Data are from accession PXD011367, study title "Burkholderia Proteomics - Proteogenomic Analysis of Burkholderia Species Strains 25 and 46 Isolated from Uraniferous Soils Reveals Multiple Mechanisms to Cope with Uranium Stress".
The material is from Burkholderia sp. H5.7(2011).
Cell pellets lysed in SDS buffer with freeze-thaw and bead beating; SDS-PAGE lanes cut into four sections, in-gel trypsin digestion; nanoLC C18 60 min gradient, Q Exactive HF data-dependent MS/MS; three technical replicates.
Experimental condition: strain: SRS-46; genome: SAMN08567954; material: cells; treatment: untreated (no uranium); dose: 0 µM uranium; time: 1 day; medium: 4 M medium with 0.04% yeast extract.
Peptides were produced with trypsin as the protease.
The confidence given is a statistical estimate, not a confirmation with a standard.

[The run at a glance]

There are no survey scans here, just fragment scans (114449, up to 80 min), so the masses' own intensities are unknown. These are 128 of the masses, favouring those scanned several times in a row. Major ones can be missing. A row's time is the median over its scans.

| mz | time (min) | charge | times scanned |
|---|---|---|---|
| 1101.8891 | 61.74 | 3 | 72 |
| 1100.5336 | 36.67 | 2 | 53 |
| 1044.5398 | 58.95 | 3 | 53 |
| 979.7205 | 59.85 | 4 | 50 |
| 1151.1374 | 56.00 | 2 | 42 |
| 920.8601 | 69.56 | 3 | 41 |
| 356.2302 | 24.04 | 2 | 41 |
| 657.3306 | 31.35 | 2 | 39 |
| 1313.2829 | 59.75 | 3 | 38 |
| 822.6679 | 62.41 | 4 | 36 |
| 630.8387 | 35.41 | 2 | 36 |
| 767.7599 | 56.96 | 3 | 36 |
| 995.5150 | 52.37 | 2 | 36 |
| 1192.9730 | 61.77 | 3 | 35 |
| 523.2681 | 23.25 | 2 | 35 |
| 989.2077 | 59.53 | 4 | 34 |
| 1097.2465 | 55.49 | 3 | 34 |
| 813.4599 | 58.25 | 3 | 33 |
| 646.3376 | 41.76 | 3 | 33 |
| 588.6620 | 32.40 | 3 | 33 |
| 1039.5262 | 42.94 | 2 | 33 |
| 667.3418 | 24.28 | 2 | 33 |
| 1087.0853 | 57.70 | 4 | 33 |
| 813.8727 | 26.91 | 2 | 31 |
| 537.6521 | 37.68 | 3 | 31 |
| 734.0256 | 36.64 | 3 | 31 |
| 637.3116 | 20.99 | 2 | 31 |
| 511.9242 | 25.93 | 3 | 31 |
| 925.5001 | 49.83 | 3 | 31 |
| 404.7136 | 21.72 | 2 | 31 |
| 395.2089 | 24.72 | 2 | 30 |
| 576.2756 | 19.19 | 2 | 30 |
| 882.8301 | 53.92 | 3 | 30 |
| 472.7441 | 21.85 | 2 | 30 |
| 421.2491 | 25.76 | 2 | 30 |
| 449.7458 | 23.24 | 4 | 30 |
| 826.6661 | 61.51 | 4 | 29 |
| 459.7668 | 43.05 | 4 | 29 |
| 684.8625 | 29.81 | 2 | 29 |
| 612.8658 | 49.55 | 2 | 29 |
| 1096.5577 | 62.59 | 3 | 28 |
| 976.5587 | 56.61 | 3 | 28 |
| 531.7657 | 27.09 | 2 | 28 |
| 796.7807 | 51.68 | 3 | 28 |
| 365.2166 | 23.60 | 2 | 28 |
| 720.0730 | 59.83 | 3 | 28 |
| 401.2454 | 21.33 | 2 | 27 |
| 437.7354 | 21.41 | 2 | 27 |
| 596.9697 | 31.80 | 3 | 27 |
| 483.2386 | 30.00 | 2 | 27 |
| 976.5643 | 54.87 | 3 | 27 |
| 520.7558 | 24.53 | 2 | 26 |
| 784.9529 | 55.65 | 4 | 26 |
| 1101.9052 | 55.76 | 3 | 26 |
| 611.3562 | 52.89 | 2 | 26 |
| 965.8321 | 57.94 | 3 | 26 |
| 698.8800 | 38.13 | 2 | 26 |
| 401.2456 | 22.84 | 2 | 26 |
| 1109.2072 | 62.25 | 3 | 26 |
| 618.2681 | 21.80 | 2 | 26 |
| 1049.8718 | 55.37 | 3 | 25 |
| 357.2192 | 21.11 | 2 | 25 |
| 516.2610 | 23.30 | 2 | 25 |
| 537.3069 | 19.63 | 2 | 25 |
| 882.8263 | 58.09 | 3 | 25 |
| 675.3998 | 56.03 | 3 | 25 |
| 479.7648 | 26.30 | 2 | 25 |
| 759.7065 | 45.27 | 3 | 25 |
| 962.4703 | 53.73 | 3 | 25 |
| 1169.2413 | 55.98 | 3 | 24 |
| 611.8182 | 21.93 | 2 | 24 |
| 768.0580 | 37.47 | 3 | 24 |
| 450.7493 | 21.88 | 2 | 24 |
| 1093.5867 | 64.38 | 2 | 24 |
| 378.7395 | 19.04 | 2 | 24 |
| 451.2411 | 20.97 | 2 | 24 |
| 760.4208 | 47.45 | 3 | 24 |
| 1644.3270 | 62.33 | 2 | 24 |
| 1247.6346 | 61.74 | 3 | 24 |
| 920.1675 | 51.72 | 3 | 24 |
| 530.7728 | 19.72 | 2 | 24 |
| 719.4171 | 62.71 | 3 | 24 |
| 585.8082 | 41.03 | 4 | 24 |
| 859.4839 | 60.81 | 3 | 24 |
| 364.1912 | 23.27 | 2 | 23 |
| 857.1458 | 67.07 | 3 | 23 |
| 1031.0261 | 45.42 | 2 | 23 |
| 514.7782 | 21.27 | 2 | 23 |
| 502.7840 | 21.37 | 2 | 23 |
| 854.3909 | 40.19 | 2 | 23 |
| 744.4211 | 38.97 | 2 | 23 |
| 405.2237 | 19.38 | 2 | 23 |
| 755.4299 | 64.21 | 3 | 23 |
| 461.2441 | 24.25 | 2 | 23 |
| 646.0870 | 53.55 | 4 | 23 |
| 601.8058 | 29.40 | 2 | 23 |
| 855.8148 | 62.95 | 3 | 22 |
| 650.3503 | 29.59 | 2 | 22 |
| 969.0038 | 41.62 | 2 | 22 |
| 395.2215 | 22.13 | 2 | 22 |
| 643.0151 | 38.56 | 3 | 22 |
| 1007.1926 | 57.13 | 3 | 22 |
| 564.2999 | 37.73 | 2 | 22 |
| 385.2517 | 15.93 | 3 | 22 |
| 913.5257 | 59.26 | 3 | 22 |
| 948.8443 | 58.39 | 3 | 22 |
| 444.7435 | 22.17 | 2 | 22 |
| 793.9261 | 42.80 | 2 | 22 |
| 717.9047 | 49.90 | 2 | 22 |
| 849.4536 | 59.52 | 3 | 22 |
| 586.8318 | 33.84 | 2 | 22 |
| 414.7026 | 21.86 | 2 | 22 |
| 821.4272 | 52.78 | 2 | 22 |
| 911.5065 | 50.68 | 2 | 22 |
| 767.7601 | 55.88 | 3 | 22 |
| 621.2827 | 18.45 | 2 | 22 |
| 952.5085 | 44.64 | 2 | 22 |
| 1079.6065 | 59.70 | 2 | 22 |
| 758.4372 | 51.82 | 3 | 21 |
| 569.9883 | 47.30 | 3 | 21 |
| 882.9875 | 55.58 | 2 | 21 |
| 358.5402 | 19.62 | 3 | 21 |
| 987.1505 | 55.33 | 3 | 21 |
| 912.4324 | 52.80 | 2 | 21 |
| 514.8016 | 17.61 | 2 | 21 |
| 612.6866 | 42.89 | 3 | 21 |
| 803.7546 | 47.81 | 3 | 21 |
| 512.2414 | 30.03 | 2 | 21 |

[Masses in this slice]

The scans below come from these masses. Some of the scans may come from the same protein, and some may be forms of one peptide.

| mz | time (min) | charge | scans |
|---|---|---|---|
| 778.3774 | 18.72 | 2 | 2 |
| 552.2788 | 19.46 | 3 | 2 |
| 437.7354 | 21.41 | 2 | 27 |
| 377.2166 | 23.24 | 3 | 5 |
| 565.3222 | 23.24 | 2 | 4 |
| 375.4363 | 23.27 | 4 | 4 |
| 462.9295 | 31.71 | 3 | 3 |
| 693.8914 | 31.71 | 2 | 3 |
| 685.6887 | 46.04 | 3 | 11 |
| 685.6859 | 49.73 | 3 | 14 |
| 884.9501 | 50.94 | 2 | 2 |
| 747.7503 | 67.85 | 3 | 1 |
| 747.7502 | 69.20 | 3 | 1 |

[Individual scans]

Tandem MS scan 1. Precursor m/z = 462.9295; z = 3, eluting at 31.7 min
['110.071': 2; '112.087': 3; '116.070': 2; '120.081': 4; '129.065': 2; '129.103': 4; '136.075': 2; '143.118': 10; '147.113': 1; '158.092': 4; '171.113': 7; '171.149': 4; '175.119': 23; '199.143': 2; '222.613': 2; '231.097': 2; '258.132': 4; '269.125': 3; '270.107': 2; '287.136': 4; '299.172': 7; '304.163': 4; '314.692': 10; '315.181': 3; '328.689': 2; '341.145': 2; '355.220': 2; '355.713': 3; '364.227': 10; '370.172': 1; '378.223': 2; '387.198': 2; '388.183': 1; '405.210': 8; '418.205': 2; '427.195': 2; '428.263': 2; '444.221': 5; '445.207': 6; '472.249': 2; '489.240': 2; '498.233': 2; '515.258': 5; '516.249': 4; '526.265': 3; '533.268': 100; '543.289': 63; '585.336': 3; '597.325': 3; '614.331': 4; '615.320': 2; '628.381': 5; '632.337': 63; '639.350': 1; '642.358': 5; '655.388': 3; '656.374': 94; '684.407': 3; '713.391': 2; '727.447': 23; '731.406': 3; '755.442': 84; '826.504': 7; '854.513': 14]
Putative IDs:
1. ASRLDLVVAGTER: 0.99
Protein: a variant or close relative of Polyribonucleotide nucleotidyltransferase (pnp, A0A0J5WN52, Burkholderia cepacia)
Identified fragments:
['110.071': 2 [unassigned]; '112.087': 3 [immonium R-NH3]; '116.070': 2 [unassigned]; '120.081': 4 [unassigned]; '129.065': 2 [int. AG]; '129.103': 4 [unassigned]; '136.075': 2 [unassigned]; '143.118': 10 [int. VA-CO]; '147.113': 1 [unassigned]; '158.092': 4 [b3++]; '171.113': 7 [int. VA]; '171.149': 4 [int. VV-CO]; '175.119': 23 [y1]; '199.143': 2 [int. VV]; '222.613': 2 [y4-H2O++]; '231.097': 2 [int. TE]; '258.132': 4 [y5-H2O++]; '269.125': 3 [unassigned]; '270.107': 2 [unassigned]; '287.136': 4 [y2-NH3]; '299.172': 7 [unassigned]; '304.163': 4 [y2]; '314.692': 10 [unassigned]; '315.181': 3 [b3]; '328.689': 2 [b6++]; '341.145': 2 [unassigned]; '355.220': 2 [unassigned]; '355.713': 3 [unassigned]; '364.227': 10 [unassigned]; '370.172': 1 [unassigned]; '378.223': 2 [b7++]; '387.198': 2 [y3-H2O]; '388.183': 1 [y3-NH3]; '405.210': 8 [y3]; '418.205': 2 [unassigned]; '427.195': 2 [unassigned]; '428.263': 2 [b4]; '444.221': 5 [y4-H2O]; '445.207': 6 [y4-NH3]; '472.249': 2 [int. SRLD]; '489.240': 2 [unassigned]; '498.233': 2 [unassigned]; '515.258': 5 [y5-H2O]; '516.249': 4 [unassigned]; '526.265': 3 [b5-NH3]; '533.268': 100 [y5]; '543.289': 63 [b5]; '585.336': 3 [unassigned]; '597.325': 3 [unassigned]; '614.331': 4 [y6-H2O]; '615.320': 2 [unassigned]; '628.381': 5 [a6]; '632.337': 63 [y6]; '639.350': 1 [b6-NH3]; '642.358': 5 [unassigned]; '655.388': 3 [unassigned]; '656.374': 94 [b6]; '684.407': 3 [unassigned]; '713.391': 2 [y7-H2O]; '727.447': 23 [a7]; '731.406': 3 [y7]; '755.442': 84 [b7]; '826.504': 7 [unassigned]; '854.513': 14 [b8]]

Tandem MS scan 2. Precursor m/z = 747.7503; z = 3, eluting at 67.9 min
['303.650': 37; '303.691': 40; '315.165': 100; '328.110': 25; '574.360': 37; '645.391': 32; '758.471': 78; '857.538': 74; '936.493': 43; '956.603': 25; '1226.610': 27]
Putative IDs:
1. QASGAVIVDVEDTVVLATVVGAK: 0.60
Protein: Polyribonucleotide nucleotidyltransferase (pnp, A0A0J5WN52, Burkholderia cepacia), if the peptide is right
Identified fragments:
['303.650': 37 [unassigned]; '303.691': 40 [unassigned]; '315.165': 100 [int. SGAV]; '328.110': 25 [unassigned]; '574.360': 37 [y6]; '645.391': 32 [y7]; '758.471': 78 [y8]; '857.538': 74 [y9]; '936.493': 43 [unassigned]; '956.603': 25 [y10]; '1226.610': 27 [unassigned]]

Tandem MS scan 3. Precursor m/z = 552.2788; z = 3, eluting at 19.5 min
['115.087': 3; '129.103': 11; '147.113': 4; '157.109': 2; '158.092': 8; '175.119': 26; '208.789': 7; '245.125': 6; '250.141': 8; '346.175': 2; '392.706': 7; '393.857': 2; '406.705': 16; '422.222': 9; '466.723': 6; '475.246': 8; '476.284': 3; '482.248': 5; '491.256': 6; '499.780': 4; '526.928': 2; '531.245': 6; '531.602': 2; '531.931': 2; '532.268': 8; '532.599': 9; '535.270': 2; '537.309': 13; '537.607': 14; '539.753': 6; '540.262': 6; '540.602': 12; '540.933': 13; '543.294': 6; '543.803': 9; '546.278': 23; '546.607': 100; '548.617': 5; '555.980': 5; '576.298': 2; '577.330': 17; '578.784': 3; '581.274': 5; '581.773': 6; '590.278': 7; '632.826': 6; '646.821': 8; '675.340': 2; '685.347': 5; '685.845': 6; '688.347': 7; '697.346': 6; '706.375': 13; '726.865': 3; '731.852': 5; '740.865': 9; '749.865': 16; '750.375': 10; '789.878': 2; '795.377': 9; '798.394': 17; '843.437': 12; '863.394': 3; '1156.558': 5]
Putative IDs:
1. REGRPSEHETLTSR: 0.99
Protein: Polyribonucleotide nucleotidyltransferase (pnp, A0A0J5WN52, Burkholderia cepacia)
Identified fragments:
['115.087': 3 [unassigned]; '129.103': 11 [unassigned]; '147.113': 4 [unassigned]; '157.109': 2 [y1-H2O]; '158.092': 8 [y1-NH3]; '175.119': 26 [y1]; '208.789': 7 [unassigned]; '245.125': 6 [y2-NH3]; '250.141': 8 [b4++]; '346.175': 2 [y3-NH3]; '392.706': 7 [unassigned]; '393.857': 2 [unassigned]; '406.705': 16 [b7++]; '422.222': 9 [y7++]; '466.723': 6 [b8-NH3++]; '475.246': 8 [unassigned]; '476.284': 3 [y4]; '482.248': 5 [b4-NH3]; '491.256': 6 [unassigned]; '499.780': 4 [unassigned]; '526.928': 2 [unassigned]; '531.245': 6 [b9-NH3++]; '531.602': 2 [unassigned]; '531.931': 2 [unassigned]; '532.268': 8 [unassigned]; '532.599': 9 [unassigned]; '535.270': 2 [unassigned]; '537.309': 13 [unassigned]; '537.607': 14 [unassigned]; '539.753': 6 [b9++]; '540.262': 6 [unassigned]; '540.602': 12 [unassigned]; '540.933': 13 [unassigned]; '543.294': 6 [unassigned]; '543.803': 9 [unassigned]; '546.278': 23 [prec-H2O+++]; '546.607': 100 [prec-NH3+++]; '548.617': 5 [unassigned]; '555.980': 5 [unassigned]; '576.298': 2 [unassigned]; '577.330': 17 [y5]; '578.784': 3 [y10++]; '581.274': 5 [b10-H2O++]; '581.773': 6 [b10-NH3++]; '590.278': 7 [b10++]; '632.826': 6 [unassigned]; '646.821': 8 [b11++]; '675.340': 2 [unassigned]; '685.347': 5 [y12++]; '685.845': 6 [y12++ M+1]; '688.347': 7 [b12-H2O++]; '697.346': 6 [b12++]; '706.375': 13 [y6]; '726.865': 3 [unassigned]; '731.852': 5 [b13-H2O++]; '740.865': 9 [b13++]; '749.865': 16 [y13++]; '750.375': 10 [unassigned]; '789.878': 2 [unassigned]; '795.377': 9 [b7-NH3]; '798.394': 17 [unassigned]; '843.437': 12 [y7]; '863.394': 3 [unassigned]; '1156.558': 5 [y10]]

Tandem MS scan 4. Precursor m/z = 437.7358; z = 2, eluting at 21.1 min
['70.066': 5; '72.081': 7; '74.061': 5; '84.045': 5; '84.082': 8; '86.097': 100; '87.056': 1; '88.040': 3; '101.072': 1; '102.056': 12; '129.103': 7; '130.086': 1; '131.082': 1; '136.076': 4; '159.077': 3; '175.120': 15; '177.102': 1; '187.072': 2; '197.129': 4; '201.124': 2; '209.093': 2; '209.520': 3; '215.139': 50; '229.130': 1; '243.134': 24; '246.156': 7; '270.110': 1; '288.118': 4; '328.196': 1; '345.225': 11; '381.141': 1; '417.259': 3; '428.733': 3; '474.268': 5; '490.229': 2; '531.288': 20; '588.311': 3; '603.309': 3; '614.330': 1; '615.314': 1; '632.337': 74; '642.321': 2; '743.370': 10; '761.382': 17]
Putative IDs:
1. LETGEVAR: 0.99
Protein: Polyribonucleotide nucleotidyltransferase (pnp, A0A0J5WN52, Burkholderia cepacia)
Identified fragments:
['70.066': 5 [unassigned]; '72.081': 7 [immonium V]; '74.061': 5 [immonium T]; '84.045': 5 [immonium E-H2O]; '84.082': 8 [unassigned]; '86.097': 100 [immonium L/I]; '87.056': 1 [unassigned]; '88.040': 3 [unassigned]; '101.072': 1 [unassigned]; '102.056': 12 [immonium E]; '129.103': 7 [unassigned]; '130.086': 1 [unassigned]; '131.082': 1 [int. TG-CO]; '136.076': 4 [unassigned]; '159.077': 3 [int. TG]; '175.120': 15 [y1]; '177.102': 1 [unassigned]; '187.072': 2 [int. GE]; '197.129': 4 [unassigned]; '201.124': 2 [unassigned]; '209.093': 2 [unassigned]; '209.520': 3 [unassigned]; '215.139': 50 [a2]; '229.130': 1 [y2-NH3]; '243.134': 24 [b2]; '246.156': 7 [y2]; '270.110': 1 [int. ETG-H2O]; '288.118': 4 [int. ETG]; '328.196': 1 [y3-NH3]; '345.225': 11 [y3]; '381.141': 1 [unassigned]; '417.259': 3 [unassigned]; '428.733': 3 [prec-H2O++]; '474.268': 5 [y4]; '490.229': 2 [unassigned]; '531.288': 20 [y5]; '588.311': 3 [unassigned]; '603.309': 3 [unassigned]; '614.330': 1 [y6-H2O]; '615.314': 1 [y6-NH3]; '632.337': 74 [y6]; '642.321': 2 [unassigned]; '743.370': 10 [y7-H2O]; '761.382': 17 [y7]]

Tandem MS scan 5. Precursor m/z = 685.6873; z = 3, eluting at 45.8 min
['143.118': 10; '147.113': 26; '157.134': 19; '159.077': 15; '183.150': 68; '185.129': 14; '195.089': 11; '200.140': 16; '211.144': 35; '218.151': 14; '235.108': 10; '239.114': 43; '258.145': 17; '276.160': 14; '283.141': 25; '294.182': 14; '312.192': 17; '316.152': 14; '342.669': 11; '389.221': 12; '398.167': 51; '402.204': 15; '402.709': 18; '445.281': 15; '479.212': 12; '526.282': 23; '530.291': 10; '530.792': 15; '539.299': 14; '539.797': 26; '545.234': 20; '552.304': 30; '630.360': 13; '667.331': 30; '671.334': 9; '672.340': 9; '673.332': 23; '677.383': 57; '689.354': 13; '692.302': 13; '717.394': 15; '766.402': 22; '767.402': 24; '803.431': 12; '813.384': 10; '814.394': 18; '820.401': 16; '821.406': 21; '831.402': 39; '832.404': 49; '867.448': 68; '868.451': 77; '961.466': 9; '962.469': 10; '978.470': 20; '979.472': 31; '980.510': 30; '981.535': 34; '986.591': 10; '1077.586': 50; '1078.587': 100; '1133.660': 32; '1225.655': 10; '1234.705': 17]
Putative IDs:
1. SAKPGQDFFPLTVDYLEK: 0.50
2. SAKPGQDFFPLTVDYIEK: 0.50
Protein: Polyribonucleotide nucleotidyltransferase (pnp, A0A0J5WN52, Burkholderia cepacia)
Identified fragments (top candidate):
['143.118': 10 [unassigned]; '147.113': 26 [y1]; '157.134': 19 [unassigned]; '159.077': 15 [b2]; '183.150': 68 [unassigned]; '185.129': 14 [unassigned]; '195.089': 11 [unassigned]; '200.140': 16 [unassigned]; '211.144': 35 [unassigned]; '218.151': 14 [unassigned]; '235.108': 10 [unassigned]; '239.114': 43 [unassigned]; '258.145': 17 [y2-H2O]; '276.160': 14 [unassigned]; '283.141': 25 [int. PGQ]; '294.182': 14 [int. PLT-H2O]; '312.192': 17 [int. PLT]; '316.152': 14 [int. TVD]; '342.669': 11 [b7++]; '389.221': 12 [unassigned]; '398.167': 51 [int. PGQD]; '402.204': 15 [unassigned]; '402.709': 18 [unassigned]; '445.281': 15 [unassigned]; '479.212': 12 [int. TVDY]; '526.282': 23 [unassigned]; '530.291': 10 [y9-H2O++]; '530.792': 15 [unassigned]; '539.299': 14 [y9++]; '539.797': 26 [unassigned]; '545.234': 20 [int. PGQDF]; '552.304': 30 [y4]; '630.360': 13 [unassigned]; '667.331': 30 [y5]; '671.334': 9 [unassigned]; '672.340': 9 [unassigned]; '673.332': 23 [unassigned]; '677.383': 57 [unassigned]; '689.354': 13 [int. PLTVDY]; '692.302': 13 [int. PGQDFF]; '717.394': 15 [unassigned]; '766.402': 22 [y6]; '767.402': 24 [unassigned]; '803.431': 12 [unassigned]; '813.384': 10 [b8-H2O]; '814.394': 18 [unassigned]; '820.401': 16 [unassigned]; '821.406': 21 [unassigned]; '831.402': 39 [b8]; '832.404': 49 [unassigned]; '867.448': 68 [y7]; '868.451': 77 [unassigned]; '961.466': 9 [unassigned]; '962.469': 10 [unassigned]; '978.470': 20 [b9]; '979.472': 31 [unassigned]; '980.510': 30 [unassigned]; '981.535': 34 [unassigned]; '986.591': 10 [unassigned]; '1077.586': 50 [y9]; '1078.587': 100 [unassigned]; '1133.660': 32 [unassigned]; '1225.655': 10 [unassigned]; '1234.705': 17 [unassigned]]
Likely also present: HTFSDILLGGLAK (2+), giving y2 218.151, b2 239.114, y5 445.281, y10 986.591, y11 1133.660, b12 1225.655, y12 1234.705

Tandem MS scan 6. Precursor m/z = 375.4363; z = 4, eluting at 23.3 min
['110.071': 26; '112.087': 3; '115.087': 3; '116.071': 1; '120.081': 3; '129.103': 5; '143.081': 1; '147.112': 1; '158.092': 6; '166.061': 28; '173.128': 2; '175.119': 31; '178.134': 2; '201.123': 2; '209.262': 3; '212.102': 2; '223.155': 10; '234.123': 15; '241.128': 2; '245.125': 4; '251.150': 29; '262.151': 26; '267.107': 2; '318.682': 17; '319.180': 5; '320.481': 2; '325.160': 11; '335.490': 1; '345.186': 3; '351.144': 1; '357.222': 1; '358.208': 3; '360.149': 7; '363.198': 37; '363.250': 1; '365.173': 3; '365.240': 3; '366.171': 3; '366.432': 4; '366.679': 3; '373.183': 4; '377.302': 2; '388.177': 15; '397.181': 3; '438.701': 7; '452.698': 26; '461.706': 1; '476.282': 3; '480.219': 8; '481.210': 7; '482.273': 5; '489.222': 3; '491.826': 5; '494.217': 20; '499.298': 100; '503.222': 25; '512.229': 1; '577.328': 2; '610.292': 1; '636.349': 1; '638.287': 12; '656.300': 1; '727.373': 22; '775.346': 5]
Against scan 3, the neutral mass is about 156.10 Da lighter. Shared peaks include that scan's y1, y4 and y5. Shifted by that mass, divided by the ion's charge: scan 3's b9++ to 461.706 (b8++ here), b10++ to 512.229 (b9++ here).
Putative IDs:
1. EGRPSEHETLTSR: 0.99
Protein: Polyribonucleotide nucleotidyltransferase (pnp, A0A0J5WN52, Burkholderia cepacia)
Identified fragments:
['110.071': 26 [immonium H]; '112.087': 3 [immonium R-NH3]; '115.087': 3 [unassigned]; '116.071': 1 [unassigned]; '120.081': 3 [unassigned]; '129.103': 5 [unassigned]; '143.081': 1 [unassigned]; '147.112': 1 [unassigned]; '158.092': 6 [y1-NH3]; '166.061': 28 [unassigned]; '173.128': 2 [unassigned]; '175.119': 31 [y1]; '178.134': 2 [unassigned]; '201.123': 2 [unassigned]; '209.262': 3 [unassigned]; '212.102': 2 [b4-NH3++]; '223.155': 10 [unassigned]; '234.123': 15 [unassigned]; '241.128': 2 [unassigned]; '245.125': 4 [y2-NH3]; '251.150': 29 [unassigned]; '262.151': 26 [y2]; '267.107': 2 [int. EH]; '318.682': 17 [unassigned]; '319.180': 5 [unassigned]; '320.481': 2 [unassigned]; '325.160': 11 [b3-H2O]; '335.490': 1 [unassigned]; '345.186': 3 [y3-H2O]; '351.144': 1 [unassigned]; '357.222': 1 [unassigned]; '358.208': 3 [unassigned]; '360.149': 7 [unassigned]; '363.198': 37 [y3]; '363.250': 1 [unassigned]; '365.173': 3 [unassigned]; '365.240': 3 [unassigned]; '366.171': 3 [unassigned]; '366.432': 4 [unassigned]; '366.679': 3 [unassigned]; '373.183': 4 [unassigned]; '377.302': 2 [unassigned]; '388.177': 15 [b7-H2O++]; '397.181': 3 [b7++]; '438.701': 7 [unassigned]; '452.698': 26 [b8-H2O++]; '461.706': 1 [b8++]; '476.282': 3 [y4]; '480.219': 8 [unassigned]; '481.210': 7 [unassigned]; '482.273': 5 [unassigned]; '489.222': 3 [unassigned]; '491.826': 5 [unassigned]; '494.217': 20 [unassigned]; '499.298': 100 [unassigned]; '503.222': 25 [b9-H2O++]; '512.229': 1 [b9++]; '577.328': 2 [y5]; '610.292': 1 [b11-H2O++]; '636.349': 1 [unassigned]; '638.287': 12 [b6-H2O]; '656.300': 1 [b6]; '727.373': 22 [unassigned]; '775.346': 5 [b7-H2O]]

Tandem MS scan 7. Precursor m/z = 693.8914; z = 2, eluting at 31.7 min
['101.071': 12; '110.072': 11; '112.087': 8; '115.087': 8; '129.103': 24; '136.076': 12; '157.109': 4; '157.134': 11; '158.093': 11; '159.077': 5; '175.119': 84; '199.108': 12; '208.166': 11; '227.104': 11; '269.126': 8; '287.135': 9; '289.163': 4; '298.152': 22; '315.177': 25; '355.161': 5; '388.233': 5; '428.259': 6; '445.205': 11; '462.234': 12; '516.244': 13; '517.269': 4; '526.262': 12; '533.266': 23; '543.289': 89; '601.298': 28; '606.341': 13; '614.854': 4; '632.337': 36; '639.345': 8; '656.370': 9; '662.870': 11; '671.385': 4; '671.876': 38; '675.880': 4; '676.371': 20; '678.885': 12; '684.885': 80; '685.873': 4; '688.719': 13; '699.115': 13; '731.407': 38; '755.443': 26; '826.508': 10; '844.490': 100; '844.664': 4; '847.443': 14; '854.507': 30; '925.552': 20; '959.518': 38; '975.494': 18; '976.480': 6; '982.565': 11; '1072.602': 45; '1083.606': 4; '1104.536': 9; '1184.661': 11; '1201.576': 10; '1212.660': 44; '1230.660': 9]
The same neutral mass as scan 1, at another charge and at about the same time. Recurring here: scan 1's b5, b6, b7, b8, y1, y5, y6 and y7.
Putative IDs:
1. ASRLDLVVAGTER: 0.99
Protein: a variant or close relative of Polyribonucleotide nucleotidyltransferase (pnp, A0A0J5WN52, Burkholderia cepacia)
Identified fragments:
['101.071': 12 [unassigned]; '110.072': 11 [unassigned]; '112.087': 8 [immonium R-NH3]; '115.087': 8 [unassigned]; '129.103': 24 [unassigned]; '136.076': 12 [unassigned]; '157.109': 4 [y1-H2O]; '157.134': 11 [unassigned]; '158.093': 11 [y1-NH3]; '159.077': 5 [b2]; '175.119': 84 [y1]; '199.108': 12 [unassigned]; '208.166': 11 [unassigned]; '227.104': 11 [unassigned]; '269.126': 8 [unassigned]; '287.135': 9 [y2-NH3]; '289.163': 4 [unassigned]; '298.152': 22 [b3-NH3]; '315.177': 25 [b3]; '355.161': 5 [unassigned]; '388.233': 5 [unassigned]; '428.259': 6 [b4]; '445.205': 11 [y4-NH3]; '462.234': 12 [y4]; '516.244': 13 [y5-NH3]; '517.269': 4 [unassigned]; '526.262': 12 [b5-NH3]; '533.266': 23 [y5]; '543.289': 89 [b5]; '601.298': 28 [unassigned]; '606.341': 13 [y11-NH3++]; '614.854': 4 [y11++]; '632.337': 36 [y6]; '639.345': 8 [b6-NH3]; '656.370': 9 [b6]; '662.870': 11 [unassigned]; '671.385': 4 [unassigned]; '671.876': 38 [unassigned]; '675.880': 4 [unassigned]; '676.371': 20 [unassigned]; '678.885': 12 [unassigned]; '684.885': 80 [prec-H2O++]; '685.873': 4 [unassigned]; '688.719': 13 [unassigned]; '699.115': 13 [unassigned]; '731.407': 38 [y7]; '755.443': 26 [b7]; '826.508': 10 [unassigned]; '844.490': 100 [y8]; '844.664': 4 [unassigned]; '847.443': 14 [unassigned]; '854.507': 30 [b8]; '925.552': 20 [b9]; '959.518': 38 [y9]; '975.494': 18 [unassigned]; '976.480': 6 [unassigned]; '982.565': 11 [b10]; '1072.602': 45 [y10]; '1083.606': 4 [b11]; '1104.536': 9 [unassigned]; '1184.661': 11 [a12]; '1201.576': 10 [unassigned]; '1212.660': 44 [b12]; '1230.660': 9 [unassigned]]

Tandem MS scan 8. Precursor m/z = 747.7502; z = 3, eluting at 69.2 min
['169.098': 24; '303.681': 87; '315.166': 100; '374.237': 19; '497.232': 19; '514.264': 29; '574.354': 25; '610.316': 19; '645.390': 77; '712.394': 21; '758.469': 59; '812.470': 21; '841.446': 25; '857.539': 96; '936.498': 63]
Putative IDs:
1. QASGAVIVDVEDTVVLATVVGAK: 0.90
Protein: Polyribonucleotide nucleotidyltransferase (pnp, A0A0J5WN52, Burkholderia cepacia)
Identified fragments:
['169.098': 24 [unassigned]; '303.681': 87 [unassigned]; '315.166': 100 [int. SGAV]; '374.237': 19 [y4]; '497.232': 19 [b6-NH3]; '514.264': 29 [b6]; '574.354': 25 [y6]; '610.316': 19 [b7-NH3]; '645.390': 77 [y7]; '712.394': 21 [unassigned]; '758.469': 59 [y8]; '812.470': 21 [unassigned]; '841.446': 25 [b9]; '857.539': 96 [y9]; '936.498': 63 [unassigned]]

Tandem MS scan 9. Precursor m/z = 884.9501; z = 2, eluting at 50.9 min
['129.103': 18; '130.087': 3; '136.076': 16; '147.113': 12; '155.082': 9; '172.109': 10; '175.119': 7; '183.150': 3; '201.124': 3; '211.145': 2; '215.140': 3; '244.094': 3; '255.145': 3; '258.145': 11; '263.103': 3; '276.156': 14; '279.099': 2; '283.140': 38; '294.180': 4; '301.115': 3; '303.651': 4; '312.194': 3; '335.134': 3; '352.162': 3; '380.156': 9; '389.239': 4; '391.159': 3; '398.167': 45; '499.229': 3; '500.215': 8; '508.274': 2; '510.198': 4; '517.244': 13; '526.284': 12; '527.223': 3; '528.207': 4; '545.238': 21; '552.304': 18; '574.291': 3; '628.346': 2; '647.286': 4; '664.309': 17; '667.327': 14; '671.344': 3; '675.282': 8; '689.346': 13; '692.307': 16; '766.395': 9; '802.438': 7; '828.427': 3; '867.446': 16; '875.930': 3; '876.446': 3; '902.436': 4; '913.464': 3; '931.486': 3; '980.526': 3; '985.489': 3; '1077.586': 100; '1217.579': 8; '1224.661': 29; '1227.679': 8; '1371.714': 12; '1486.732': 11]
Putative IDs:
1. PGQDFFPLTVDYLEK: 0.50
2. PGQDFFPLTVDYIEK: 0.50
Protein: Polyribonucleotide nucleotidyltransferase (pnp, A0A0J5WN52, Burkholderia cepacia)
Identified fragments (top candidate):
['129.103': 18 [y1-H2O]; '130.087': 3 [y1-NH3]; '136.076': 16 [immonium Y]; '147.113': 12 [y1]; '155.082': 9 [b2]; '172.109': 10 [unassigned]; '175.119': 7 [unassigned]; '183.150': 3 [int. PL-CO]; '201.124': 3 [int. TV]; '211.145': 2 [int. PL]; '215.140': 3 [int. LT]; '244.094': 3 [int. QD]; '255.145': 3 [a3]; '258.145': 11 [y2-H2O]; '263.103': 3 [int. DF]; '276.156': 14 [y2]; '279.099': 2 [int. DY]; '283.140': 38 [b3]; '294.180': 4 [int. PLT-H2O]; '301.115': 3 [int. GQD]; '303.651': 4 [unassigned]; '312.194': 3 [int. PLT]; '335.134': 3 [unassigned]; '352.162': 3 [unassigned]; '380.156': 9 [b4-H2O]; '389.239': 4 [y3]; '391.159': 3 [int. QDF]; '398.167': 45 [b4]; '499.229': 3 [unassigned]; '500.215': 8 [unassigned]; '508.274': 2 [unassigned]; '510.198': 4 [unassigned]; '517.244': 13 [a5]; '526.284': 12 [int. PLTVD]; '527.223': 3 [b5-H2O]; '528.207': 4 [b5-NH3]; '545.238': 21 [b5]; '552.304': 18 [y4]; '574.291': 3 [unassigned]; '628.346': 2 [unassigned]; '647.286': 4 [unassigned]; '664.309': 17 [a6]; '667.327': 14 [y5]; '671.344': 3 [unassigned]; '675.282': 8 [b6-NH3]; '689.346': 13 [int. PLTVDY]; '692.307': 16 [b6]; '766.395': 9 [y6]; '802.438': 7 [unassigned]; '828.427': 3 [unassigned]; '867.446': 16 [y7]; '875.930': 3 [prec-H2O++]; '876.446': 3 [prec-NH3++]; '902.436': 4 [b8]; '913.464': 3 [unassigned]; '931.486': 3 [unassigned]; '980.526': 3 [y8]; '985.489': 3 [b9-H2O]; '1077.586': 100 [y9]; '1217.579': 8 [b11]; '1224.661': 29 [y10]; '1227.679': 8 [unassigned]; '1371.714': 12 [y11]; '1486.732': 11 [y12]]

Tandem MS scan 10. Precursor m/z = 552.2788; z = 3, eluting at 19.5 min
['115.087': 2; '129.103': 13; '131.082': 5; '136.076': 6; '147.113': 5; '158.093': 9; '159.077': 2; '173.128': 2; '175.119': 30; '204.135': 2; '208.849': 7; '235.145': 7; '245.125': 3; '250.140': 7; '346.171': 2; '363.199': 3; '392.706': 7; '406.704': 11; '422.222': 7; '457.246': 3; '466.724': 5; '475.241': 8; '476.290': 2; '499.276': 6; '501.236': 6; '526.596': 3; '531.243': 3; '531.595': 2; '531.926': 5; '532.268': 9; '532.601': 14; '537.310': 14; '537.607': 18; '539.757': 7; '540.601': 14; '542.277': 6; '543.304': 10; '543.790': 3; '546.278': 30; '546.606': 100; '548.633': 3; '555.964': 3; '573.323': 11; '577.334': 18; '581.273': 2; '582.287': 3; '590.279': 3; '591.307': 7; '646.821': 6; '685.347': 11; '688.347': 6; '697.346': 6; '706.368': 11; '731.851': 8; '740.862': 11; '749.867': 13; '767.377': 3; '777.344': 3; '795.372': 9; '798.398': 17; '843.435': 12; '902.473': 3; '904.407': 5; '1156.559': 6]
Same precursor as scan 3 and at about the same time. Shared peaks include that scan's y4, y5, y6, y7, y7++, y10, y12++ and y13++.
Putative IDs:
1. REGRPSEHETLTSR: 0.99
Protein: Polyribonucleotide nucleotidyltransferase (pnp, A0A0J5WN52, Burkholderia cepacia)
Identified fragments:
['115.087': 2 [unassigned]; '129.103': 13 [unassigned]; '131.082': 5 [unassigned]; '136.076': 6 [unassigned]; '147.113': 5 [unassigned]; '158.093': 9 [y1-NH3]; '159.077': 2 [unassigned]; '173.128': 2 [unassigned]; '175.119': 30 [y1]; '204.135': 2 [unassigned]; '208.849': 7 [unassigned]; '235.145': 7 [unassigned]; '245.125': 3 [y2-NH3]; '250.140': 7 [b4++]; '346.171': 2 [y3-NH3]; '363.199': 3 [y3]; '392.706': 7 [unassigned]; '406.704': 11 [b7++]; '422.222': 7 [y7++]; '457.246': 3 [unassigned]; '466.724': 5 [b8-NH3++]; '475.241': 8 [b8++]; '476.290': 2 [y4]; '499.276': 6 [b4]; '501.236': 6 [unassigned]; '526.596': 3 [unassigned]; '531.243': 3 [b9-NH3++]; '531.595': 2 [unassigned]; '531.926': 5 [unassigned]; '532.268': 9 [unassigned]; '532.601': 14 [unassigned]; '537.310': 14 [unassigned]; '537.607': 18 [unassigned]; '539.757': 7 [b9++]; '540.601': 14 [unassigned]; '542.277': 6 [unassigned]; '543.304': 10 [unassigned]; '543.790': 3 [unassigned]; '546.278': 30 [prec-H2O+++]; '546.606': 100 [prec-NH3+++]; '548.633': 3 [unassigned]; '555.964': 3 [unassigned]; '573.323': 11 [unassigned]; '577.334': 18 [y5]; '581.273': 2 [b10-H2O++]; '582.287': 3 [unassigned]; '590.279': 3 [b10++]; '591.307': 7 [unassigned]; '646.821': 6 [b11++]; '685.347': 11 [y12++]; '688.347': 6 [b12-H2O++]; '697.346': 6 [b12++]; '706.368': 11 [y6]; '731.851': 8 [b13-H2O++]; '740.862': 11 [b13++]; '749.867': 13 [y13++]; '767.377': 3 [unassigned]; '777.344': 3 [unassigned]; '795.372': 9 [b7-NH3]; '798.398': 17 [unassigned]; '843.435': 12 [y7]; '902.473': 3 [unassigned]; '904.407': 5 [unassigned]; '1156.559': 6 [y10]]

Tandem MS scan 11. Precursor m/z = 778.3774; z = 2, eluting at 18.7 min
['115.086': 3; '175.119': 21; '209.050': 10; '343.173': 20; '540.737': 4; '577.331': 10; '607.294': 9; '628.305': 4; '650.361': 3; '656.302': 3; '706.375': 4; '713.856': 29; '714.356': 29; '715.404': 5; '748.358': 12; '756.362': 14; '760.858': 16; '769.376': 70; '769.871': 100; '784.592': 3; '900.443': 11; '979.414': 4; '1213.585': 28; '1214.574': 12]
Against scan 6, this peptide measures about 57.02 Da heavier. Recurring here: scan 6's b6, y1 and y5. Shifted by that mass, divided by the ion's charge: scan 6's b9++ to 540.737.
Putative IDs:
1. EGRPSEH[Carbamidomethyl]ETLTSR: 0.75
Protein: Polyribonucleotide nucleotidyltransferase (pnp, A0A0J5WN52, Burkholderia cepacia), if the peptide is right
Identified fragments:
['115.086': 3 [unassigned]; '175.119': 21 [y1]; '209.050': 10 [unassigned]; '343.173': 20 [b3]; '540.737': 4 [b9++]; '577.331': 10 [y5]; '607.294': 9 [y10++]; '628.305': 4 [a6]; '650.361': 3 [unassigned]; '656.302': 3 [b6]; '706.375': 4 [y6]; '713.856': 29 [y12++]; '714.356': 29 [y12++ M+1]; '715.404': 5 [unassigned]; '748.358': 12 [unassigned]; '756.362': 14 [unassigned]; '760.858': 16 [unassigned]; '769.376': 70 [prec-H2O++]; '769.871': 100 [prec-NH3++]; '784.592': 3 [unassigned]; '900.443': 11 [y7]; '979.414': 4 [b8]; '1213.585': 28 [y10]; '1214.574': 12 [unassigned]]

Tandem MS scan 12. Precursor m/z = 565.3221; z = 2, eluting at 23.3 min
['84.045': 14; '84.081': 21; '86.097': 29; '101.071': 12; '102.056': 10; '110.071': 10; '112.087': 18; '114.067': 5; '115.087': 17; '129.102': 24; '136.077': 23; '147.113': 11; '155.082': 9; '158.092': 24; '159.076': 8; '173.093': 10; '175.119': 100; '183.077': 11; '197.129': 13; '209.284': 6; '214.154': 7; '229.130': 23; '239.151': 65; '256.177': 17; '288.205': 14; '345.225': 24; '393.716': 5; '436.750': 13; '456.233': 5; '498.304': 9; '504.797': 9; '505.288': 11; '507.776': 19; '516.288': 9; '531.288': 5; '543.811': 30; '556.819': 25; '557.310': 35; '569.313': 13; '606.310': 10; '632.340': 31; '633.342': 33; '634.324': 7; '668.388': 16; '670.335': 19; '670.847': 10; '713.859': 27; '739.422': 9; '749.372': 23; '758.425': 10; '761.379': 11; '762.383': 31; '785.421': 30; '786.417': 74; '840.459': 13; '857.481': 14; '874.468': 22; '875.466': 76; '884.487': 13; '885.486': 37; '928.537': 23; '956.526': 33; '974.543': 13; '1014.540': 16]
Against scan 4, this peptide measures about 255.17 Da heavier. Recurring here: scan 4's y1, y3, y5, y6 and y7. Moved by the same mass: that scan's b2 to 498.304 (b4 here).
Putative IDs:
1. VRLETGEVAR: 0.99
Protein: Polyribonucleotide nucleotidyltransferase (pnp, A0A0J5WN52, Burkholderia cepacia)
Identified fragments:
['84.045': 14 [immonium E-H2O]; '84.081': 21 [unassigned]; '86.097': 29 [immonium L/I]; '101.071': 12 [unassigned]; '102.056': 10 [immonium E]; '110.071': 10 [unassigned]; '112.087': 18 [immonium R-NH3]; '114.067': 5 [unassigned]; '115.087': 17 [unassigned]; '129.102': 24 [unassigned]; '136.077': 23 [unassigned]; '147.113': 11 [unassigned]; '155.082': 9 [unassigned]; '158.092': 24 [y1-NH3]; '159.076': 8 [unassigned]; '173.093': 10 [unassigned]; '175.119': 100 [y1]; '183.077': 11 [unassigned]; '197.129': 13 [unassigned]; '209.284': 6 [unassigned]; '214.154': 7 [unassigned]; '229.130': 23 [y2-NH3]; '239.151': 65 [b2-NH3]; '256.177': 17 [b2]; '288.205': 14 [unassigned]; '345.225': 24 [y3]; '393.716': 5 [unassigned]; '436.750': 13 [unassigned]; '456.233': 5 [unassigned]; '498.304': 9 [b4]; '504.797': 9 [unassigned]; '505.288': 11 [unassigned]; '507.776': 19 [unassigned]; '516.288': 9 [unassigned]; '531.288': 5 [y5]; '543.811': 30 [unassigned]; '556.819': 25 [unassigned]; '557.310': 35 [unassigned]; '569.313': 13 [unassigned]; '606.310': 10 [unassigned]; '632.340': 31 [y6]; '633.342': 33 [unassigned]; '634.324': 7 [unassigned]; '668.388': 16 [unassigned]; '670.335': 19 [unassigned]; '670.847': 10 [unassigned]; '713.859': 27 [unassigned]; '739.422': 9 [unassigned]; '749.372': 23 [unassigned]; '758.425': 10 [unassigned]; '761.379': 11 [y7]; '762.383': 31 [unassigned]; '785.421': 30 [b7]; '786.417': 74 [unassigned]; '840.459': 13 [unassigned]; '857.481': 14 [unassigned]; '874.468': 22 [y8]; '875.466': 76 [unassigned]; '884.487': 13 [b8]; '885.486': 37 [unassigned]; '928.537': 23 [unassigned]; '956.526': 33 [unassigned]; '974.543': 13 [unassigned]; '1014.540': 16 [unassigned]]

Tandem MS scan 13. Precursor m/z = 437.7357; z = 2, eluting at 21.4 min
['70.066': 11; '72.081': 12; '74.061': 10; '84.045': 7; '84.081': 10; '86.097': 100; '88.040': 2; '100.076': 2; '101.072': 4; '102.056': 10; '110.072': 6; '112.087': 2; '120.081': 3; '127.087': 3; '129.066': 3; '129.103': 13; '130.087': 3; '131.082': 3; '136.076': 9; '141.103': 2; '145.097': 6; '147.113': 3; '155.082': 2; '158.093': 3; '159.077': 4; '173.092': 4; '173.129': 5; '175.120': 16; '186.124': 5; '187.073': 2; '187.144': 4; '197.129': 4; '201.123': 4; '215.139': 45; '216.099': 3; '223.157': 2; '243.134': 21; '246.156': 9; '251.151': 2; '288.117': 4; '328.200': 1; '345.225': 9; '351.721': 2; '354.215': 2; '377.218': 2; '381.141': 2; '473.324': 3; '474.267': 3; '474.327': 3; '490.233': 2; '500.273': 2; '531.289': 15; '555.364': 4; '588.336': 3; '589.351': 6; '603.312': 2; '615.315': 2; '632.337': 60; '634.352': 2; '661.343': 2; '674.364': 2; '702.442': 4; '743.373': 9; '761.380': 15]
The same precursor as scan 4 and at about the same time. The peaks in common include scan 4's b2, y1, y2, y3, y4, y5, y6 and y7.
Putative IDs:
1. LETGEVAR: 0.99
Protein: Polyribonucleotide nucleotidyltransferase (pnp, A0A0J5WN52, Burkholderia cepacia)
Identified fragments:
['70.066': 11 [unassigned]; '72.081': 12 [immonium V]; '74.061': 10 [immonium T]; '84.045': 7 [immonium E-H2O]; '84.081': 10 [unassigned]; '86.097': 100 [immonium L/I]; '88.040': 2 [unassigned]; '100.076': 2 [unassigned]; '101.072': 4 [unassigned]; '102.056': 10 [immonium E]; '110.072': 6 [unassigned]; '112.087': 2 [immonium R-NH3]; '120.081': 3 [unassigned]; '127.087': 3 [unassigned]; '129.066': 3 [unassigned]; '129.103': 13 [unassigned]; '130.087': 3 [unassigned]; '131.082': 3 [int. TG-CO]; '136.076': 9 [unassigned]; '141.103': 2 [unassigned]; '145.097': 6 [unassigned]; '147.113': 3 [unassigned]; '155.082': 2 [unassigned]; '158.093': 3 [y1-NH3]; '159.077': 4 [int. TG]; '173.092': 4 [unassigned]; '173.129': 5 [unassigned]; '175.120': 16 [y1]; '186.124': 5 [unassigned]; '187.073': 2 [int. GE]; '187.144': 4 [unassigned]; '197.129': 4 [unassigned]; '201.123': 4 [unassigned]; '215.139': 45 [a2]; '216.099': 3 [unassigned]; '223.157': 2 [unassigned]; '243.134': 21 [b2]; '246.156': 9 [y2]; '251.151': 2 [unassigned]; '288.117': 4 [int. ETG]; '328.200': 1 [y3-NH3]; '345.225': 9 [y3]; '351.721': 2 [unassigned]; '354.215': 2 [unassigned]; '377.218': 2 [unassigned]; '381.141': 2 [unassigned]; '473.324': 3 [unassigned]; '474.267': 3 [y4]; '474.327': 3 [unassigned]; '490.233': 2 [unassigned]; '500.273': 2 [unassigned]; '531.289': 15 [y5]; '555.364': 4 [unassigned]; '588.336': 3 [unassigned]; '589.351': 6 [unassigned]; '603.312': 2 [unassigned]; '615.315': 2 [y6-NH3]; '632.337': 60 [y6]; '634.352': 2 [unassigned]; '661.343': 2 [unassigned]; '674.364': 2 [unassigned]; '702.442': 4 [unassigned]; '743.373': 9 [y7-H2O]; '761.380': 15 [y7]]

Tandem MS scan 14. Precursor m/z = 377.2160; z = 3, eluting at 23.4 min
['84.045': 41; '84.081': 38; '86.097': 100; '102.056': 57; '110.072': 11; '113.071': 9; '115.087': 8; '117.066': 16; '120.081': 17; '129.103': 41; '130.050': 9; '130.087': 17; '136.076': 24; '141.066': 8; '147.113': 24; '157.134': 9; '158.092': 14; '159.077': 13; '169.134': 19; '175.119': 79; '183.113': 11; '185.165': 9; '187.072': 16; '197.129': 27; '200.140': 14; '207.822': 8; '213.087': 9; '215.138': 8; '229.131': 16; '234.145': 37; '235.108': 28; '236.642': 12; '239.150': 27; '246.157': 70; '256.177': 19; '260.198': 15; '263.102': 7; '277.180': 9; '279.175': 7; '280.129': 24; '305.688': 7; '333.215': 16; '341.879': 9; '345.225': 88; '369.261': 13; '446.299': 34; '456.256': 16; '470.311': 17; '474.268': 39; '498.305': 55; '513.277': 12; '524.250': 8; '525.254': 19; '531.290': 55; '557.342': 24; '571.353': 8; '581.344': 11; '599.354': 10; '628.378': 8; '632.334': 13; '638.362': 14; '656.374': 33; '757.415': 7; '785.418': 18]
The same neutral mass as scan 12, at another charge and at about the same time. The peaks in common include that scan's b2, b4, b7, y1, y3, y5 and y6.
Putative IDs:
1. VRLETGEVAR: 0.99
Protein: Polyribonucleotide nucleotidyltransferase (pnp, A0A0J5WN52, Burkholderia cepacia)
Identified fragments:
['84.045': 41 [immonium E-H2O]; '84.081': 38 [unassigned]; '86.097': 100 [immonium L/I]; '102.056': 57 [immonium E]; '110.072': 11 [unassigned]; '113.071': 9 [unassigned]; '115.087': 8 [unassigned]; '117.066': 16 [unassigned]; '120.081': 17 [unassigned]; '129.103': 41 [unassigned]; '130.050': 9 [unassigned]; '130.087': 17 [unassigned]; '136.076': 24 [unassigned]; '141.066': 8 [int. TG-H2O]; '147.113': 24 [unassigned]; '157.134': 9 [unassigned]; '158.092': 14 [y1-NH3]; '159.077': 13 [int. TG]; '169.134': 19 [unassigned]; '175.119': 79 [y1]; '183.113': 11 [unassigned]; '185.165': 9 [unassigned]; '187.072': 16 [int. GE]; '197.129': 27 [unassigned]; '200.140': 14 [unassigned]; '207.822': 8 [unassigned]; '213.087': 9 [unassigned]; '215.138': 8 [unassigned]; '229.131': 16 [y2-NH3]; '234.145': 37 [unassigned]; '235.108': 28 [unassigned]; '236.642': 12 [unassigned]; '239.150': 27 [b2-NH3]; '246.157': 70 [y2]; '256.177': 19 [b2]; '260.198': 15 [unassigned]; '263.102': 7 [unassigned]; '277.180': 9 [unassigned]; '279.175': 7 [unassigned]; '280.129': 24 [unassigned]; '305.688': 7 [unassigned]; '333.215': 16 [unassigned]; '341.879': 9 [unassigned]; '345.225': 88 [y3]; '369.261': 13 [b3]; '446.299': 34 [unassigned]; '456.256': 16 [y4-H2O]; '470.311': 17 [a4]; '474.268': 39 [y4]; '498.305': 55 [b4]; '513.277': 12 [y5-H2O]; '524.250': 8 [unassigned]; '525.254': 19 [unassigned]; '531.290': 55 [y5]; '557.342': 24 [unassigned]; '571.353': 8 [unassigned]; '581.344': 11 [b5-H2O]; '599.354': 10 [b5]; '628.378': 8 [a6]; '632.334': 13 [y6]; '638.362': 14 [b6-H2O]; '656.374': 33 [b6]; '757.415': 7 [unassigned]; '785.418': 18 [b7]]

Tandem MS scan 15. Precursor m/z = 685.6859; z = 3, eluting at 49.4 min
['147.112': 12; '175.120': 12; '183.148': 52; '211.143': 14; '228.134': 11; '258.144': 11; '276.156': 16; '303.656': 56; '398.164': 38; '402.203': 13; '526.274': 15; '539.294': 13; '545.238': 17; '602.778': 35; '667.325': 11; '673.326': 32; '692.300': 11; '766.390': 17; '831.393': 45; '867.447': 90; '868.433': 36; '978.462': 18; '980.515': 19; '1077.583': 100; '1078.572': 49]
Putative IDs:
1. SAKPGQDFFPLTVDYLEK: 0.45
2. SAKPGQDFFPLTVDYIEK: 0.45
Protein: Polyribonucleotide nucleotidyltransferase (pnp, A0A0J5WN52, Burkholderia cepacia)
Identified fragments (top candidate):
['147.112': 12 [y1]; '175.120': 12 [unassigned]; '183.148': 52 [int. PL-CO]; '211.143': 14 [int. PL]; '228.134': 11 [unassigned]; '258.144': 11 [y2-H2O]; '276.156': 16 [y2]; '303.656': 56 [unassigned]; '398.164': 38 [int. PGQD]; '402.203': 13 [unassigned]; '526.274': 15 [unassigned]; '539.294': 13 [y9++]; '545.238': 17 [unassigned]; '602.778': 35 [unassigned]; '667.325': 11 [y5]; '673.326': 32 [unassigned]; '692.300': 11 [int. PGQDFF]; '766.390': 17 [y6]; '831.393': 45 [b8]; '867.447': 90 [y7]; '868.433': 36 [unassigned]; '978.462': 18 [b9]; '980.515': 19 [y8]; '1077.583': 100 [y9]; '1078.572': 49 [unassigned]]

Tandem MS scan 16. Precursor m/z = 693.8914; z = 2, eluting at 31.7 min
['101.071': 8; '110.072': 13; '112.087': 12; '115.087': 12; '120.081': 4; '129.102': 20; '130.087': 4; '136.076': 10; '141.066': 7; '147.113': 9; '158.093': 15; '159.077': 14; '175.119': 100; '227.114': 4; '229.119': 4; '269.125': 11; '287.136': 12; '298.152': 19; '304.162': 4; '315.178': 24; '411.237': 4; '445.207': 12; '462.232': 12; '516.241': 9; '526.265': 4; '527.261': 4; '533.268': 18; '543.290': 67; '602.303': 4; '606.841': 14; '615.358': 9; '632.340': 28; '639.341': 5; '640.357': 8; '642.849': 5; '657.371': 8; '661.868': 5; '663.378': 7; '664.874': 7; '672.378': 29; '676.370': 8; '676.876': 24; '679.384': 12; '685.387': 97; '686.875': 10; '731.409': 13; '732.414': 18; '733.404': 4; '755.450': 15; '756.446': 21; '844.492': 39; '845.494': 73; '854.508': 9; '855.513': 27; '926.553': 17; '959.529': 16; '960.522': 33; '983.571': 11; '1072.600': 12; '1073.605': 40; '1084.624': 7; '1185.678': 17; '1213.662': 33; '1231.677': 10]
The same precursor as scan 7 and at about the same time. The peaks in common include that scan's y1, y4, y5, y6, y7, y8, y9 and y10.
Putative IDs:
1. ASRLDLVVAGTER: 0.99
Protein: a variant or close relative of Polyribonucleotide nucleotidyltransferase (pnp, A0A0J5WN52, Burkholderia cepacia)
Identified fragments:
['101.071': 8 [unassigned]; '110.072': 13 [unassigned]; '112.087': 12 [immonium R-NH3]; '115.087': 12 [unassigned]; '120.081': 4 [unassigned]; '129.102': 20 [unassigned]; '130.087': 4 [unassigned]; '136.076': 10 [unassigned]; '141.066': 7 [b2-H2O]; '147.113': 9 [unassigned]; '158.093': 15 [y1-NH3]; '159.077': 14 [b2]; '175.119': 100 [y1]; '227.114': 4 [unassigned]; '229.119': 4 [int. LD]; '269.125': 11 [unassigned]; '287.136': 12 [y2-NH3]; '298.152': 19 [b3-NH3]; '304.162': 4 [y2]; '315.178': 24 [b3]; '411.237': 4 [b4-NH3]; '445.207': 12 [y4-NH3]; '462.232': 12 [y4]; '516.241': 9 [y5-NH3]; '526.265': 4 [b5-NH3]; '527.261': 4 [unassigned]; '533.268': 18 [y5]; '543.290': 67 [b5]; '602.303': 4 [unassigned]; '606.841': 14 [b12++]; '615.358': 9 [unassigned]; '632.340': 28 [y6]; '639.341': 5 [b6-NH3]; '640.357': 8 [unassigned]; '642.849': 5 [unassigned]; '657.371': 8 [unassigned]; '661.868': 5 [unassigned]; '663.378': 7 [unassigned]; '664.874': 7 [unassigned]; '672.378': 29 [unassigned]; '676.370': 8 [unassigned]; '676.876': 24 [unassigned]; '679.384': 12 [unassigned]; '685.387': 97 [prec-NH3++]; '686.875': 10 [unassigned]; '731.409': 13 [y7]; '732.414': 18 [unassigned]; '733.404': 4 [unassigned]; '755.450': 15 [b7]; '756.446': 21 [unassigned]; '844.492': 39 [y8]; '845.494': 73 [unassigned]; '854.508': 9 [b8]; '855.513': 27 [unassigned]; '926.553': 17 [unassigned]; '959.529': 16 [y9]; '960.522': 33 [unassigned]; '983.571': 11 [unassigned]; '1072.600': 12 [y10]; '1073.605': 40 [unassigned]; '1084.624': 7 [unassigned]; '1185.678': 17 [unassigned]; '1213.662': 33 [unassigned]; '1231.677': 10 [unassigned]]

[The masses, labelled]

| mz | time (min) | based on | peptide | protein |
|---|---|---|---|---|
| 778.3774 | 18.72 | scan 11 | EGRPSEH[Carbamidomethyl]ETLTSR (uncertain) | pnp, if the peptide is right |
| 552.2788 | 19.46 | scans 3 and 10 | REGRPSEHETLTSR | pnp |
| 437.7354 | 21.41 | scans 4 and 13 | LETGEVAR | pnp |
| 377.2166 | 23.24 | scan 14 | VRLETGEVAR | pnp |
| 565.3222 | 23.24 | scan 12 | VRLETGEVAR | pnp |
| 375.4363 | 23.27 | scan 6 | EGRPSEHETLTSR | pnp |
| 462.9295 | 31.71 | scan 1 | ASRLDLVVAGTER | a variant or close relative of pnp |
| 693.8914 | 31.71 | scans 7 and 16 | ASRLDLVVAGTER | a variant or close relative of pnp |
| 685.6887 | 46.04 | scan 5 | SAKPGQDFFPLTVDYLEK (I or L uncertain) | pnp |
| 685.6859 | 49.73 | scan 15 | SAKPGQDFFPLTVDYLEK (I or L uncertain) | pnp |
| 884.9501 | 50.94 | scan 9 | PGQDFFPLTVDYLEK (I or L uncertain) | pnp |
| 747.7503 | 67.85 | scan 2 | QASGAVIVDVEDTVVLATVVGAK (uncertain) | pnp, if the peptide is right |
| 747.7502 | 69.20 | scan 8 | QASGAVIVDVEDTVVLATVVGAK | pnp |

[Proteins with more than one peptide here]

- Scans 1, 3, 4, 5, 6, 7, 8, 9, 10, 12, 13, 14, 15 and 16: 8 peptides of Polyribonucleotide nucleotidyltransferase (pnp, A0A0J5WN52, Burkholderia cepacia) or of its close relatives. Scans 2 and 11 may belong here too.